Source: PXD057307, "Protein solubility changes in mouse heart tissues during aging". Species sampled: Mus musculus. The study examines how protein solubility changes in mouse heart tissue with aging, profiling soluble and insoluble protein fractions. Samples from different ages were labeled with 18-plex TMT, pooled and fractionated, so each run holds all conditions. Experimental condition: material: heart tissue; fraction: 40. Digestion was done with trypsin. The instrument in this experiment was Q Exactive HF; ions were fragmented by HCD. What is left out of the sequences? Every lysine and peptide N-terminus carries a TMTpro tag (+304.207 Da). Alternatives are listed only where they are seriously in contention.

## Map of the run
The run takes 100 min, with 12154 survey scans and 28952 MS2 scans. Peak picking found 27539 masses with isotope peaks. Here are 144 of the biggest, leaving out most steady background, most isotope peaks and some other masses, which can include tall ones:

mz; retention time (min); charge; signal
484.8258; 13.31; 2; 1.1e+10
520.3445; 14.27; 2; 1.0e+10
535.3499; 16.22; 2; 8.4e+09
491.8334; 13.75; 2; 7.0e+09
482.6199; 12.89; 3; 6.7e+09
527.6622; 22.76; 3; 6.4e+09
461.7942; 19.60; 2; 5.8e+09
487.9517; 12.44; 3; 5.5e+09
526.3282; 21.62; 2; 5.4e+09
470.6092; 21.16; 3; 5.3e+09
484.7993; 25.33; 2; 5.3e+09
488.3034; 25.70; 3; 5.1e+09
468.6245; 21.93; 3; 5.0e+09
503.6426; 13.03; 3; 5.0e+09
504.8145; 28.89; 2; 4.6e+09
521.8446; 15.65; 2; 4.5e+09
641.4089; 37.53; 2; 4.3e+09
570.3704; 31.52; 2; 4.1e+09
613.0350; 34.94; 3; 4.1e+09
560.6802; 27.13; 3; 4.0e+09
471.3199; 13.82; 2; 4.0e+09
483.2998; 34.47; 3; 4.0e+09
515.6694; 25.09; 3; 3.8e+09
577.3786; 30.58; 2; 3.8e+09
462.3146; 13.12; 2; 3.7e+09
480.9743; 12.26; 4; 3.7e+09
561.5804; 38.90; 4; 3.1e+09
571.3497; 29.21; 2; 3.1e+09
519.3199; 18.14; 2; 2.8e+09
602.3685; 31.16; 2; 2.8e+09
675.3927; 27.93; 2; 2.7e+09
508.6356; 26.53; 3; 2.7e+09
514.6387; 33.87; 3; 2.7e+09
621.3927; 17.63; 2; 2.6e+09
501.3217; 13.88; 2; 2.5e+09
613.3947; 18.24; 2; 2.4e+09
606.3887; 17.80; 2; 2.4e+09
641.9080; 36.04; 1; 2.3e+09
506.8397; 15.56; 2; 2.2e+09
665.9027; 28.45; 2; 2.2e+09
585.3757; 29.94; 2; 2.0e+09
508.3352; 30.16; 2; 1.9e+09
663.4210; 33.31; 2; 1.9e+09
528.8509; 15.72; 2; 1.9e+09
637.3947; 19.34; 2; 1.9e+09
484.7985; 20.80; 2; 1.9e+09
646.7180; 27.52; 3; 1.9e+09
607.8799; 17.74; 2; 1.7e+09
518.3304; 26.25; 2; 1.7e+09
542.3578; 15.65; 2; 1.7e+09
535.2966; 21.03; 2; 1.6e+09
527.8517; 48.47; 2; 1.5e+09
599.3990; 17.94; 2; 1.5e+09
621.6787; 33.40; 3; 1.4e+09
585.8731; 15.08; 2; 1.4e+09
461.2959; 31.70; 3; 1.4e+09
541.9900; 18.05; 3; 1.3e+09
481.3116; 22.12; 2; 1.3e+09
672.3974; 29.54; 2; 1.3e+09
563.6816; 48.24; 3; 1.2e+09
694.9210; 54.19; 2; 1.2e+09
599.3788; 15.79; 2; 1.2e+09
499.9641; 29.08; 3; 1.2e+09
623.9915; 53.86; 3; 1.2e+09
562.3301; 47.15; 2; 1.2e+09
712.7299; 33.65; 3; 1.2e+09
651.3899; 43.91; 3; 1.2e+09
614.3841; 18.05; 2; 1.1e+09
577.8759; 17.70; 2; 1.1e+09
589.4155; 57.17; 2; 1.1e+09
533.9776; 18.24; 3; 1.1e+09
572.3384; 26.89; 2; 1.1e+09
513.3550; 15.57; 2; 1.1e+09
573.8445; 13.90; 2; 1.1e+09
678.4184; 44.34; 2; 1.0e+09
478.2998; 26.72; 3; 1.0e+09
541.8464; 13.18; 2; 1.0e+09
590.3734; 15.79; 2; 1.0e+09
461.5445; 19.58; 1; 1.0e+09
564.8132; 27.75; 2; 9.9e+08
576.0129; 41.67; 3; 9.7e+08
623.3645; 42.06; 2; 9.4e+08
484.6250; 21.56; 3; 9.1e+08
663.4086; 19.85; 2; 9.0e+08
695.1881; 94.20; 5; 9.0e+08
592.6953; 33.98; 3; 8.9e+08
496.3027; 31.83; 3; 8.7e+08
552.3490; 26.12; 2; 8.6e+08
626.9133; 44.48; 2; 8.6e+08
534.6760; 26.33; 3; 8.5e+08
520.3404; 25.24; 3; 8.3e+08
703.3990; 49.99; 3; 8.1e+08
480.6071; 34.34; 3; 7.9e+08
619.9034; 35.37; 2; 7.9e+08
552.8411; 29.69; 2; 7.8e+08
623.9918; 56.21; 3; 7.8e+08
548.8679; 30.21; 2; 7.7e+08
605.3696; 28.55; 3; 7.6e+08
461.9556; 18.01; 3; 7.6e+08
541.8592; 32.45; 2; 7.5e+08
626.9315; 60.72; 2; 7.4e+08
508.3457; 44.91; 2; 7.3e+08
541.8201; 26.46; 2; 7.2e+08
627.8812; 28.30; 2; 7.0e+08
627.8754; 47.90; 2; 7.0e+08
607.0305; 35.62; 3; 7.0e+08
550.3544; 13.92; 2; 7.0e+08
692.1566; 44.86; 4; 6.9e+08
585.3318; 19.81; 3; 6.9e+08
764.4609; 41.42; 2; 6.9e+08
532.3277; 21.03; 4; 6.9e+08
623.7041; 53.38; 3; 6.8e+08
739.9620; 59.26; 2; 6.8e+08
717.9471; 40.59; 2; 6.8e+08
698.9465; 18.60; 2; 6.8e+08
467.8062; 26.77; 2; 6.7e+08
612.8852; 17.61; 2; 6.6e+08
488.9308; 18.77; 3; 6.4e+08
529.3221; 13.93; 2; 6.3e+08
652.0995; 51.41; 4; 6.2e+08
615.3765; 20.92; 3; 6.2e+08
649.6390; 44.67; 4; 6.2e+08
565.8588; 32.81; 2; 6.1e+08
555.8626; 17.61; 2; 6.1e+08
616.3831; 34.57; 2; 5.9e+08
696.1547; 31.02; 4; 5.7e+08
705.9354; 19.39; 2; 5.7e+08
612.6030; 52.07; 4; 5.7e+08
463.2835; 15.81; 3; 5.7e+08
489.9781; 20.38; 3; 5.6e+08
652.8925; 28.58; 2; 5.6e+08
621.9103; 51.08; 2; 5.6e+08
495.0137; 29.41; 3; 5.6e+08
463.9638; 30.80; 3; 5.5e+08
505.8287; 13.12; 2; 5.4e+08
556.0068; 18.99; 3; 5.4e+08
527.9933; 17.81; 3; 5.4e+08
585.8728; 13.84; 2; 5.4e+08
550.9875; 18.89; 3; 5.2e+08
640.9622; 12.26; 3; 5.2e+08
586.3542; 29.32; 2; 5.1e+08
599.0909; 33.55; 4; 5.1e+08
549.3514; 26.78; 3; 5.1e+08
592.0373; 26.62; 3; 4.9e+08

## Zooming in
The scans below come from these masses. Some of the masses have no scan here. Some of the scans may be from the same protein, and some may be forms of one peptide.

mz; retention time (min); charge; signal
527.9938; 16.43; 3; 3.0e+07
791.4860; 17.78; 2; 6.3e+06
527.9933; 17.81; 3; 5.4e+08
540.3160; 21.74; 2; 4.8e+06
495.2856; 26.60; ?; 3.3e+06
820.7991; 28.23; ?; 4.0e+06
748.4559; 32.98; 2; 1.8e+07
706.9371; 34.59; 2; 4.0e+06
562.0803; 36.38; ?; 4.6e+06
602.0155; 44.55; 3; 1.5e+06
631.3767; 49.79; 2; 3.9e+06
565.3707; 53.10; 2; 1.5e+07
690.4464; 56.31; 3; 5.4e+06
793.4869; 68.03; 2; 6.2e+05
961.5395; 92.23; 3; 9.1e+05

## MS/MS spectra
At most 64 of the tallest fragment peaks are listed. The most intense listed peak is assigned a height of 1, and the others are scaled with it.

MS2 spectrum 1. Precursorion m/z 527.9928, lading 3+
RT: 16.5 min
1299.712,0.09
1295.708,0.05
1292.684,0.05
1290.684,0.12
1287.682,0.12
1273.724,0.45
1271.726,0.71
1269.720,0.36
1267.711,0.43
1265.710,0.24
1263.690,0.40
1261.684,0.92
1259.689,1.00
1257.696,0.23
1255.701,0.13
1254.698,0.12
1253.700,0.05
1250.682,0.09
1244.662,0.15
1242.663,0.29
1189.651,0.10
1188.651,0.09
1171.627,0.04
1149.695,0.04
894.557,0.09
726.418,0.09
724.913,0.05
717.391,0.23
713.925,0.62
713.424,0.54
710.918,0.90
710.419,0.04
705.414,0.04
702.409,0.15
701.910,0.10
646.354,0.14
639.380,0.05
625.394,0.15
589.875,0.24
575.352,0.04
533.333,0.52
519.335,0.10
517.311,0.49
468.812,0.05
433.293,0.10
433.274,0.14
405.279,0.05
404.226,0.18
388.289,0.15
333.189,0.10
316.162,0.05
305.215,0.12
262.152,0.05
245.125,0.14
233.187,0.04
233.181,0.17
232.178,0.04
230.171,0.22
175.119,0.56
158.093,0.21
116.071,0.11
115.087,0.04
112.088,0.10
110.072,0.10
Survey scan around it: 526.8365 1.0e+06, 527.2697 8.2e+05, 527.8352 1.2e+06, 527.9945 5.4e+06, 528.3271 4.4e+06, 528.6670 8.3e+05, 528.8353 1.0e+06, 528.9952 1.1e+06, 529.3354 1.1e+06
Candidate sequences:
* QKAEIAASR: 99%
Source protein: Junctophilin-2 (Jph2, Q9ET78) (or a close relative)
Fragment annotation: 175.119: y1 | 533.333: b4(2+) | 517.311: y5 | 589.875: b5(2+) | 717.391: y7 | 158.093: y1-NH3 | 404.226: y4 | 625.394: b6(2+) | 646.354: y6 | 433.274: b1 | 245.125: y2-NH3 | 305.215: cleaved tag | 333.189: y3 | 433.293: b2(2+) | 112.088: Imm-R-NH3 | 262.152: y2 | 468.812: b3(2+) | 405.279: a1 | 316.162: y3-NH3 | 575.352: y8(2+) | 1149.695: y8

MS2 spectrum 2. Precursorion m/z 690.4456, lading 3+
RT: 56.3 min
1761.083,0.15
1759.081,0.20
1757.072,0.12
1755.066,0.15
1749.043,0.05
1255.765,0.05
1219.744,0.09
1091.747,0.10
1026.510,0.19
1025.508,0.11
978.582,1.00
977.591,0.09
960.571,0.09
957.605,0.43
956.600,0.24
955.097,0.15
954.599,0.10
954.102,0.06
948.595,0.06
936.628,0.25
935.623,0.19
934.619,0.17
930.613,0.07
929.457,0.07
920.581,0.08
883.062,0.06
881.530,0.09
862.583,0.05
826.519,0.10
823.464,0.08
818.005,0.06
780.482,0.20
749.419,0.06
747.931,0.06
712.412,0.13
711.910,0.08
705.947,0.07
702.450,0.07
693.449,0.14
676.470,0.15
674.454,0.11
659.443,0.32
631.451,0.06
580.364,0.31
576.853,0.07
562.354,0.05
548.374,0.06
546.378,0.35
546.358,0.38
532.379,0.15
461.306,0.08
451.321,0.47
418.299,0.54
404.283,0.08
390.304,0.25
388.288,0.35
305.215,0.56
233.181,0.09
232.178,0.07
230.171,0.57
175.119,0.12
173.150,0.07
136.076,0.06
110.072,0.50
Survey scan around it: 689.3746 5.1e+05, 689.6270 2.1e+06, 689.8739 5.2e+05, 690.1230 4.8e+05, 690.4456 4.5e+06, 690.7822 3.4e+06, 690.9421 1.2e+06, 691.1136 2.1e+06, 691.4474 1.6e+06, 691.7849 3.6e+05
Candidate sequences:
* IQLKPTSIEK: 99%
Source protein: Mannose-1-phosphate guanylyltransferase catalytic subunit beta (Gmppb, Q8BTZ7)
Fragment annotation: 978.582: y6 | 305.215: cleaved tag | 418.299: b1 | 451.321: y1 | 546.358: b2 | 546.378: b4(2+) | 659.443: b3 | 580.364: y2 | 390.304: a1 | 780.482: y4 | 693.449: y3 | 674.454: int(QLK) | 1091.747: b4 | 826.519: y9(2+) | 881.530: y5 | 960.571: y6-H2O | 705.947: y7(2+) | 631.451: a3 | 818.005: y9-NH3(2+) | 562.354: y2-H2O

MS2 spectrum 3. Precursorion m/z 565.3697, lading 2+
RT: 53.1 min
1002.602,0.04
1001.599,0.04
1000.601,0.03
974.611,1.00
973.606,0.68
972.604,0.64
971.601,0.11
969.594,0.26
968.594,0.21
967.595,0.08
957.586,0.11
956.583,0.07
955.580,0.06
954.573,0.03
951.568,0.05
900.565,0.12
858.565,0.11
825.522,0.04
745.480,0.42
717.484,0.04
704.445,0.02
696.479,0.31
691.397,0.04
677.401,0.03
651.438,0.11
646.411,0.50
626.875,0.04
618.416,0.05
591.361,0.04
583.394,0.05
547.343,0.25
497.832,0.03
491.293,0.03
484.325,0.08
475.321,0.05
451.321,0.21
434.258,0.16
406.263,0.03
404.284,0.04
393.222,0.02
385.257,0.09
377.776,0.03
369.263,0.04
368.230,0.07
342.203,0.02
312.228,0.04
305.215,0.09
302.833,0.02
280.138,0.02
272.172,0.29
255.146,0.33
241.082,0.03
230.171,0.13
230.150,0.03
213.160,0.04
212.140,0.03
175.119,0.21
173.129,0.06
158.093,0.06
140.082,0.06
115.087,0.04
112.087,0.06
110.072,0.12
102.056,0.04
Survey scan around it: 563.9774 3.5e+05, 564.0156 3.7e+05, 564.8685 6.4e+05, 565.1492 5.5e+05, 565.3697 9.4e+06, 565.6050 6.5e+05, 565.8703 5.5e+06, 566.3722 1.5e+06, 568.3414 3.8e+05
Candidate sequences:
* ELVVLPR: 99%
Source protein: MOB kinase activator 2 (Mob2, Q8VI63)
Fragment annotation: 646.411: b3 | 745.480: b4 | 255.146: y2-NH3 | 696.479: y6 | 272.172: y2 | 547.343: b2 | 175.119: y1 | 434.258: b1 | 858.565: b5 | 305.215: cleaved tag | 385.257: y3 | 484.325: y4 | 368.230: y3-NH3 | 158.093: y1-NH3 | 112.087: Imm-R-NH3 | 583.394: y5 | 618.416: a3 | 102.056: Imm-E | 312.228: int(LVV) | 717.484: a4 | 406.263: a1

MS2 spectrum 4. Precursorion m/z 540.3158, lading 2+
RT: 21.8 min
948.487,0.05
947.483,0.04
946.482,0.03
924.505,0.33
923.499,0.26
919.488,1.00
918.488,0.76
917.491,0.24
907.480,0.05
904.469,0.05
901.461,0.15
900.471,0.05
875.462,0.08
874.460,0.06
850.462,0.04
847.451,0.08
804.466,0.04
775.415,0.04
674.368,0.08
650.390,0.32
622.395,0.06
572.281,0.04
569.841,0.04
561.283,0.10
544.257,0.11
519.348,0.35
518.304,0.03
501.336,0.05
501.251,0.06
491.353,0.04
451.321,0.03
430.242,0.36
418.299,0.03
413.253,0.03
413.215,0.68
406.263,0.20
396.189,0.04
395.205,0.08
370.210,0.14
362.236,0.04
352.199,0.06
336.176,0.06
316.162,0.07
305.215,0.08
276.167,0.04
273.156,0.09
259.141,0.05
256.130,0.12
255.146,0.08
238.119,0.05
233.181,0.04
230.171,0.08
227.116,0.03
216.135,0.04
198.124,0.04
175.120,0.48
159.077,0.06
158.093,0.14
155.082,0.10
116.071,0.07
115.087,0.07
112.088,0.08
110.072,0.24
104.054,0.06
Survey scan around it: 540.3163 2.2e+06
Candidate sequences:
* TIMPGTR: 95%
Source protein: Four and a half LIM domains protein 2 (Fhl2, O70433)
Fragment annotation: 413.215: y4-NH3 | 175.120: y1 | 430.242: y4 | 519.348: b2 | 650.390: b3 | 406.263: b1 | 158.093: y1-NH3 | 256.130: int(PGT) | 544.257: y5-NH3 | 561.283: y5 | 112.088: Imm-R-NH3 | 674.368: y6 | 305.215: cleaved tag | 316.162: y3-NH3 | 104.054: Imm-M | 622.395: a3 | 501.336: b2-H2O | 259.141: y2-NH3 | 238.119: int(PGT-H2O) | 491.353: a2 | 276.167: y2 | 804.466: b5

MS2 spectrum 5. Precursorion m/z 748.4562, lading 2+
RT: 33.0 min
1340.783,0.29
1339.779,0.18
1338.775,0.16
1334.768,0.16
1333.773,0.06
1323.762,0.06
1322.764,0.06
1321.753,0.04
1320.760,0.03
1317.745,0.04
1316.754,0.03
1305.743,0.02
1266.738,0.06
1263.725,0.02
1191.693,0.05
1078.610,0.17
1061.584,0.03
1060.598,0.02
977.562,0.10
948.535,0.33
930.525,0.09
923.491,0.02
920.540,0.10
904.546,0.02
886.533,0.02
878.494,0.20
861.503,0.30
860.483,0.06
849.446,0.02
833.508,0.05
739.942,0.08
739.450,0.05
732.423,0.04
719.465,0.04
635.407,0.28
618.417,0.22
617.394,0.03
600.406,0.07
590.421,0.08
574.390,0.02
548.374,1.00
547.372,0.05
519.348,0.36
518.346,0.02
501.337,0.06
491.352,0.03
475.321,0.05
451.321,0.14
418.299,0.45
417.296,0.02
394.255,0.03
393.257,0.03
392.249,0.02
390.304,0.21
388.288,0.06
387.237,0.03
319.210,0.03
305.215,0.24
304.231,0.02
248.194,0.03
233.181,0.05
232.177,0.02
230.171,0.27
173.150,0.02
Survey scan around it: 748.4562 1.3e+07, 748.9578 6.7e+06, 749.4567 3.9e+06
Candidate sequences:
* LTVENSPK: 99%
Source protein: Density-regulated protein (Denr, Q9CQJ6)
Fragment annotation: 548.374: y2 | 418.299: b1 | 519.348: b2 | 948.535: b6 | 861.503: b5 | 635.407: y3 | 305.215: cleaved tag | 618.417: b3 | 390.304: a1 | 878.494: y5 | 1078.610: y7 | 451.321: y1 | 977.562: y6 | 920.540: a6 | 930.525: b6-H2O | 590.421: a3 | 739.942: precursor-NH3(2+) | 600.406: b3-H2O | 501.337: b2-H2O | 860.483: y5-H2O | 833.508: a5 | 739.450: precursor-H2O(2+) | 732.423: y4-NH3 | 1061.584: y7-NH3 | 617.394: y3-H2O | 491.352: a2 | 1060.598: y7-H2O

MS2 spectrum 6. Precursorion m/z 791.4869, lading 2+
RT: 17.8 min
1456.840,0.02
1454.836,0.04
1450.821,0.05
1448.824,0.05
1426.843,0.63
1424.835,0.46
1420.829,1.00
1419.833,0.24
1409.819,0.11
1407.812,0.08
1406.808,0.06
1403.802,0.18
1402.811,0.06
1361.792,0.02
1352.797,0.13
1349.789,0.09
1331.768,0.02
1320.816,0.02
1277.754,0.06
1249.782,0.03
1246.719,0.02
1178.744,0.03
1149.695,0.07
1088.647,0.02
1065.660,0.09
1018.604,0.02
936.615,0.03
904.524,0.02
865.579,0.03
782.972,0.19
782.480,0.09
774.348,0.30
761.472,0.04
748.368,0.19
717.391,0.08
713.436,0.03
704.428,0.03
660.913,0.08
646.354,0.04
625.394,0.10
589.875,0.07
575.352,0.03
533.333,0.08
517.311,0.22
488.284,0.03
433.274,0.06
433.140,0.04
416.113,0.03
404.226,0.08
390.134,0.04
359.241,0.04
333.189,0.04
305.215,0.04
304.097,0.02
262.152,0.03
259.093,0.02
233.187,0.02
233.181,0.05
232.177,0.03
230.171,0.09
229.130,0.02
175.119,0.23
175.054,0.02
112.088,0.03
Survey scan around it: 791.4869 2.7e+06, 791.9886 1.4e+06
The same neutral mass as scan 1, in a different charge state. Shared peaks include scan 1's y2, y3, y4, y5, y6, y7, y8 and y8(2+).
Candidate sequences:
* QKAEIAASR: 99%
Source protein: Junctophilin-2 (Jph2, Q9ET78) (or a close relative)
Fragment annotation: 175.119: y1 | 517.311: y5 | 782.972: precursor-NH3(2+) | 625.394: b6(2+) | 782.480: precursor-H2O(2+) | 1065.660: b4 | 533.333: b4(2+) | 660.913: b7(2+) | 404.226: y4 | 717.391: y7 | 589.875: b5(2+) | 1149.695: y8 | 433.274: b1 | 333.189: y3 | 305.215: cleaved tag | 646.354: y6 | 262.152: y2 | 1249.782: b6 | 865.579: b2 | 704.428: b8(2+) | 1178.744: b5 | 936.615: b3 | 112.088: Imm-R-NH3 | 575.352: y8(2+) | 1320.816: b7

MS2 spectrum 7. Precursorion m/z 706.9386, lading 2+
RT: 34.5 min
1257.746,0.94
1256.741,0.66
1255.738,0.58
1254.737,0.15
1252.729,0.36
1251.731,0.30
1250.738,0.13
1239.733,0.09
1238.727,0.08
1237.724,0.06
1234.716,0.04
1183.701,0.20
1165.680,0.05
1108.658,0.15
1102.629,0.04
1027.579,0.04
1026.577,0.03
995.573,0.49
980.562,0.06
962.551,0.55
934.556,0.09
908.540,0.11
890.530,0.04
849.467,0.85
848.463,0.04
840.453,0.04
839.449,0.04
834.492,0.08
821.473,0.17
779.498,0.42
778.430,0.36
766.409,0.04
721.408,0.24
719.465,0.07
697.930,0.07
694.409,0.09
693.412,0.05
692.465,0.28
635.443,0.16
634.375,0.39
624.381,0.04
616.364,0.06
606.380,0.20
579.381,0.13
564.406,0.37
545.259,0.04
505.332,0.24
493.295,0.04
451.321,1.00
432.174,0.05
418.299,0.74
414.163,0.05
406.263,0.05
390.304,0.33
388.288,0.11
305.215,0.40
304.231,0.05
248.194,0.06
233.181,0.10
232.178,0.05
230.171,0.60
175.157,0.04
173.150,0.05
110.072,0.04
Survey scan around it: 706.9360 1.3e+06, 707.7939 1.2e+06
Candidate sequences:
* LSESGAIK: 99%
Source protein: Phosducin-like protein 3 (Pdcl3, Q8BVF2)
Fragment annotation: 451.321: y1 | 849.467: b6 | 418.299: b1 | 962.551: b7 | 995.573: y7 | 779.498: y5 | 305.215: cleaved tag | 634.375: b3 | 564.406: y2 | 778.430: b5 | 390.304: a1 | 692.465: y4 | 721.408: b4 | 505.332: b2 | 606.380: a3 | 821.473: a6 | 635.443: y3 | 908.540: y6 | 934.556: a7 | 697.930: precursor-H2O(2+) | 616.364: b3-H2O | 693.412: a4 | 890.530: y6-H2O

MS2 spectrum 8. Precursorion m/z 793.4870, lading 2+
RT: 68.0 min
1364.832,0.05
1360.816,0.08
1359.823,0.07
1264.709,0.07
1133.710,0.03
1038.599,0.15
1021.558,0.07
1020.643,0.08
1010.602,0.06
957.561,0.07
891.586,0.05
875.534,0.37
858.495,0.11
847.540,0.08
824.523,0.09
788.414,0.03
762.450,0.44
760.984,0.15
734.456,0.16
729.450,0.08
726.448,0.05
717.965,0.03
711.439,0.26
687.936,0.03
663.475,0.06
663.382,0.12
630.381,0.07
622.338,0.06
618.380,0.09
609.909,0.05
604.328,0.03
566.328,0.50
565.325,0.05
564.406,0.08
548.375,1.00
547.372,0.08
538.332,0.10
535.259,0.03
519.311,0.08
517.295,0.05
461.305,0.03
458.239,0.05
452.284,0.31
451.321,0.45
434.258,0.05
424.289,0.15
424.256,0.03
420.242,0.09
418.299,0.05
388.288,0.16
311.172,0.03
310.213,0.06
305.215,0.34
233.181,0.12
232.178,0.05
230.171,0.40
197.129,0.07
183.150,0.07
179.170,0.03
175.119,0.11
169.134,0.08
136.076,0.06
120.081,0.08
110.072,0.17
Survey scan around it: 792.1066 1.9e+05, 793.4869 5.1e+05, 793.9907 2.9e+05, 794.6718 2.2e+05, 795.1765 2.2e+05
Candidate sequences:
* FNPVLYPK: 99%
Source protein: Rap1 GTPase-activating protein 2 (Rap1gap2, Q5SVL6)
Fragment annotation: 548.375: y2 | 566.328: b2 | 451.321: y1 | 762.450: b4 | 875.534: b5 | 305.215: cleaved tag | 452.284: b1 | 711.439: y3 | 734.456: a4 | 424.289: a1 | 1038.599: b6 | 663.382: b3 | 538.332: a2 | 824.523: y4 | 169.134: int(PV-CO) | 1020.643: y6 | 847.540: a5 | 120.081: Imm-F | 197.129: int(PV) | 1010.602: a6 | 136.076: Imm-Y | 310.213: int(PVL) | 311.172: int(NPV) | 424.256: int(NPVL)

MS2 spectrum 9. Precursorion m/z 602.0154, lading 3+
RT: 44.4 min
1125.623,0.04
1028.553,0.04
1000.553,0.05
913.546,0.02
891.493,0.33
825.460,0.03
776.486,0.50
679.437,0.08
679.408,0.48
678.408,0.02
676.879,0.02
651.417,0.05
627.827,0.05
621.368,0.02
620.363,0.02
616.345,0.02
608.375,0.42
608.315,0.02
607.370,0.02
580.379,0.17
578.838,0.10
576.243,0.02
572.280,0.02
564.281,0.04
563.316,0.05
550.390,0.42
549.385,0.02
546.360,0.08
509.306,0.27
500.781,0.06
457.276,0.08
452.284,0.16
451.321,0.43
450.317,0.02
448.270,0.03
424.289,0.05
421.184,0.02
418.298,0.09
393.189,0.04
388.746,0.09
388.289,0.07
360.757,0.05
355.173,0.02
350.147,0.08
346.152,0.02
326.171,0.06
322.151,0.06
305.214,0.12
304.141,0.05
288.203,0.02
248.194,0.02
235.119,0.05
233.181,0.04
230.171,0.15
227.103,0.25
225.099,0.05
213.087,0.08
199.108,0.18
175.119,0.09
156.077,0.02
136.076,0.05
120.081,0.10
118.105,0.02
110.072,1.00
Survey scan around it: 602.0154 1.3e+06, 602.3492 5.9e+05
Candidate sequences:
* FGVAPDHPEVK: 99%
Source protein: NADPH:adrenodoxin oxidoreductase, mitochondrial (Fdxr, Q61578)
Fragment annotation: 110.072: Imm-H | 776.486: y4 | 679.408: b4 | 451.321: y1 | 550.390: y2 | 608.375: b3 | 891.493: b6 | 509.306: b2 | 227.103: int(PE) | 199.108: int(PE-CO) | 580.379: a3 | 452.284: b1 | 305.214: cleaved tag | 120.081: Imm-F | 388.746: y4(2+) | 679.437: y3 | 213.087: int(PD) | 350.147: int(PDH) | 457.276: y5(2+) | 326.171: int(PEV) | 1000.553: a7 | 651.417: a4 | 424.289: a1 | 563.316: y7(2+) | 627.827: b9(2+) | 235.119: int(HP) | 1028.553: b7 | 448.270: y5-H2O(2+) | 421.184: int(APDH) | 913.546: y5 | 576.243: int(PDHPE) | 676.879: y10(2+)

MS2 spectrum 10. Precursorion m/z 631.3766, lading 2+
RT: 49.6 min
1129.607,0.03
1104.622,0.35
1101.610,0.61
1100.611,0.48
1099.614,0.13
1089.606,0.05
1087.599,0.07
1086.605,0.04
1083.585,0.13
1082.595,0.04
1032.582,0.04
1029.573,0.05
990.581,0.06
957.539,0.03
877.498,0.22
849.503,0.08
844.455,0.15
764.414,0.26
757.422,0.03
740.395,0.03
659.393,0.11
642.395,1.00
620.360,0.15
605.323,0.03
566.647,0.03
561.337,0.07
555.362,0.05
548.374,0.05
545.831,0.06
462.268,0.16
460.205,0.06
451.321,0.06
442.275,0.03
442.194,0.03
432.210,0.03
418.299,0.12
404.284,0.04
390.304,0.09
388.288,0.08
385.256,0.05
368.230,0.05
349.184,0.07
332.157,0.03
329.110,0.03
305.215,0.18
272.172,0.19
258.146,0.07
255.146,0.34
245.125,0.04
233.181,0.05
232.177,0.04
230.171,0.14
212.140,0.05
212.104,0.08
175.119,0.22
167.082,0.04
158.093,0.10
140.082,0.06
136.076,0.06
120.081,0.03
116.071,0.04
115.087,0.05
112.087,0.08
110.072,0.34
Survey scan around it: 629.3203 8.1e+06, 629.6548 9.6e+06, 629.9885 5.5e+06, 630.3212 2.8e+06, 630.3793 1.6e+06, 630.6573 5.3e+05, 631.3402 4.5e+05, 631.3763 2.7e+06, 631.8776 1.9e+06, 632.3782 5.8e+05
Candidate sequences:
* ISDSGLLPR: 99%
Source protein: Sodium channel protein type 5 subunit alpha (Scn5a, Q9JJV9)
Fragment annotation: 642.395: y6 | 255.146: y2-NH3 | 764.414: b5 | 877.498: b6 | 175.119: y1 | 272.172: y2 | 305.215: cleaved tag | 620.360: b3 | 844.455: y8 | 418.299: b1 | 158.093: y1-NH3 | 390.304: a1 | 112.087: Imm-R-NH3 | 849.503: a6 | 258.146: int(SGL) | 990.581: b7 | 368.230: y3-NH3 | 555.362: y5 | 385.256: y3 | 757.422: y7 | 740.395: y7-NH3

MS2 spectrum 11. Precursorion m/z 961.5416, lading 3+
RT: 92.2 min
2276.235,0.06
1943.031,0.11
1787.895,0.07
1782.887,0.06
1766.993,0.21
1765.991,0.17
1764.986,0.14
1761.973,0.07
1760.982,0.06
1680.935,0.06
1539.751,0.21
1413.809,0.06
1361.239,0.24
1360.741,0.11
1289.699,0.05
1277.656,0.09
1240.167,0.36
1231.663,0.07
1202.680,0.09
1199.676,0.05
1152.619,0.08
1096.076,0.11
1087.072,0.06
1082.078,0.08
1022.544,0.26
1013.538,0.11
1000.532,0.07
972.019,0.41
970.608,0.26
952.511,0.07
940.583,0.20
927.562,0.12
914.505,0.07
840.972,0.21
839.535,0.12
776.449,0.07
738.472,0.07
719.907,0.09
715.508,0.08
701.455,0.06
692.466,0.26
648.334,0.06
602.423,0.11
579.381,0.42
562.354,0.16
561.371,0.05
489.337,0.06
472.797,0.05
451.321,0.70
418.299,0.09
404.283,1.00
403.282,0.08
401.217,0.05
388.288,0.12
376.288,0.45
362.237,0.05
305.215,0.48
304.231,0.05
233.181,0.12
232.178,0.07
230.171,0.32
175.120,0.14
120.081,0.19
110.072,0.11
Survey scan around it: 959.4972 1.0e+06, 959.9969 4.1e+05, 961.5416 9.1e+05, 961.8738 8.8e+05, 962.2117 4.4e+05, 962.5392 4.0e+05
Candidate sequences:
* VPTVSRPYSFIEFDTFIQK: 99%
Source protein: Vesicle-trafficking protein SEC22b (Sec22b, O08547)
Fragment annotation: 404.283: b1 | 451.321: y1 | 305.215: cleaved tag | 376.288: a1 | 579.381: y2 | 972.019: b14(2+) | 1240.167: y18(2+) | 1022.544: b15(2+) | 692.466: y3 | 840.972: b12(2+) | 940.583: y5 | 120.081: Imm-F | 562.354: y2-NH3 | 839.535: y4 | 927.562: b6-NH3 | 1096.076: b16(2+) | 1943.031: b14 | 1013.538: b15-H2O(2+) | 719.907: b10(2+) | 1202.680: y7 | 1152.619: b17(2+) | 914.505: b13(2+) | 776.449: b11(2+) | 1231.663: y18-NH3(2+) | 1087.072: b16-H2O(2+) | 701.455: b4 | 1680.935: b12 | 561.371: y2-H2O | 472.797: b6(2+)
Further peaks fit a co-eluting peptide: GFTLNDAANSLLIIR (2+), giving 175.120: y1 | 952.511: b6 | 970.608: y9 | 1199.676: y11 | 1413.809: y13

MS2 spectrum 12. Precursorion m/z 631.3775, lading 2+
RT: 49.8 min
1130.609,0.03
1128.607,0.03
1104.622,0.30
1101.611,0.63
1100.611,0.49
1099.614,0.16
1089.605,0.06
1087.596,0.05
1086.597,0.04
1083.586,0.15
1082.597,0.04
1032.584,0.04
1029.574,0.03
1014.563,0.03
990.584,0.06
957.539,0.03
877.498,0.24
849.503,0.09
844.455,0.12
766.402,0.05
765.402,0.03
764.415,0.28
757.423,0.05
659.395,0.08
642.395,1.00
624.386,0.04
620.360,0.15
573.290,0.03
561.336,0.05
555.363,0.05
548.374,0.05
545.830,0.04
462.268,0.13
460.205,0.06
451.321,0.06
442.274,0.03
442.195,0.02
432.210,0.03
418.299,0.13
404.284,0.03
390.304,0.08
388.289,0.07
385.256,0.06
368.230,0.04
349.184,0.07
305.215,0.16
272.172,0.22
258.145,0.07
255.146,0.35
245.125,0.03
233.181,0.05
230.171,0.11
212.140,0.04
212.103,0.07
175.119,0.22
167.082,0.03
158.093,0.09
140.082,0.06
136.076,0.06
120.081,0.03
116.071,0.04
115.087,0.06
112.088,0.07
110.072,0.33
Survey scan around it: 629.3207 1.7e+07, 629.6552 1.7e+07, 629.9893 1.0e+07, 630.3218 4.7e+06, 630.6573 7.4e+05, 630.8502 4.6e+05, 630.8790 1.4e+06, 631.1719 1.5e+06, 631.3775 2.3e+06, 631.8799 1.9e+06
Same precursor as scan 10 and at about the same time. Shared peaks include that scan's b7, y1, y2, y3, y5, y6, y7 and y8.
Candidate sequences:
* ISDSGLLPR: 99%
Source protein: Sodium channel protein type 5 subunit alpha (Scn5a, Q9JJV9)
Fragment annotation: 642.395: y6 | 255.146: y2-NH3 | 764.415: b5 | 877.498: b6 | 175.119: y1 | 272.172: y2 | 305.215: cleaved tag | 620.360: b3 | 418.299: b1 | 844.455: y8 | 849.503: a6 | 158.093: y1-NH3 | 390.304: a1 | 258.145: int(SGL) | 112.088: Imm-R-NH3 | 990.584: b7 | 385.256: y3 | 555.363: y5 | 757.423: y7 | 624.386: y6-H2O | 368.230: y3-NH3

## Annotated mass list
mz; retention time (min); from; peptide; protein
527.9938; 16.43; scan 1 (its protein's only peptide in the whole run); QKAEIAASR; Jph2 (or a close relative) (rests on one peptide)
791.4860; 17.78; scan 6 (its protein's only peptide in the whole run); QKAEIAASR; Jph2 (or a close relative) (rests on one peptide)
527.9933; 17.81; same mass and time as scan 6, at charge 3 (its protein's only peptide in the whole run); QKAEIAASR; Jph2 (or a close relative) (rests on one peptide)
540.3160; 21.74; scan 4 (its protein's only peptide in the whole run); TIMPGTR; Fhl2 (rests on one peptide)
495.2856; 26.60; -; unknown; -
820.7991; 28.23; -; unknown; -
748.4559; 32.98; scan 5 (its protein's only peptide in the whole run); LTVENSPK; Denr (rests on one peptide)
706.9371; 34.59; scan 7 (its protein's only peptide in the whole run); LSESGAIK; Pdcl3 (rests on one peptide)
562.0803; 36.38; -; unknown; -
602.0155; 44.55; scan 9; FGVAPDHPEVK; Fdxr
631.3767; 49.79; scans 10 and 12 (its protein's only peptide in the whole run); ISDSGLLPR; Scn5a (rests on one peptide)
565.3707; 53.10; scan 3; ELVVLPR; Mob2
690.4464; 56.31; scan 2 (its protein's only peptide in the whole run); IQLKPTSIEK; Gmppb (rests on one peptide)
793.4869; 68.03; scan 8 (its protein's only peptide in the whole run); FNPVLYPK; Rap1gap2 (rests on one peptide)
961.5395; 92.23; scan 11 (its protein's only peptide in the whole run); VPTVSRPYSFIEFDTFIQK; Sec22b (rests on one peptide)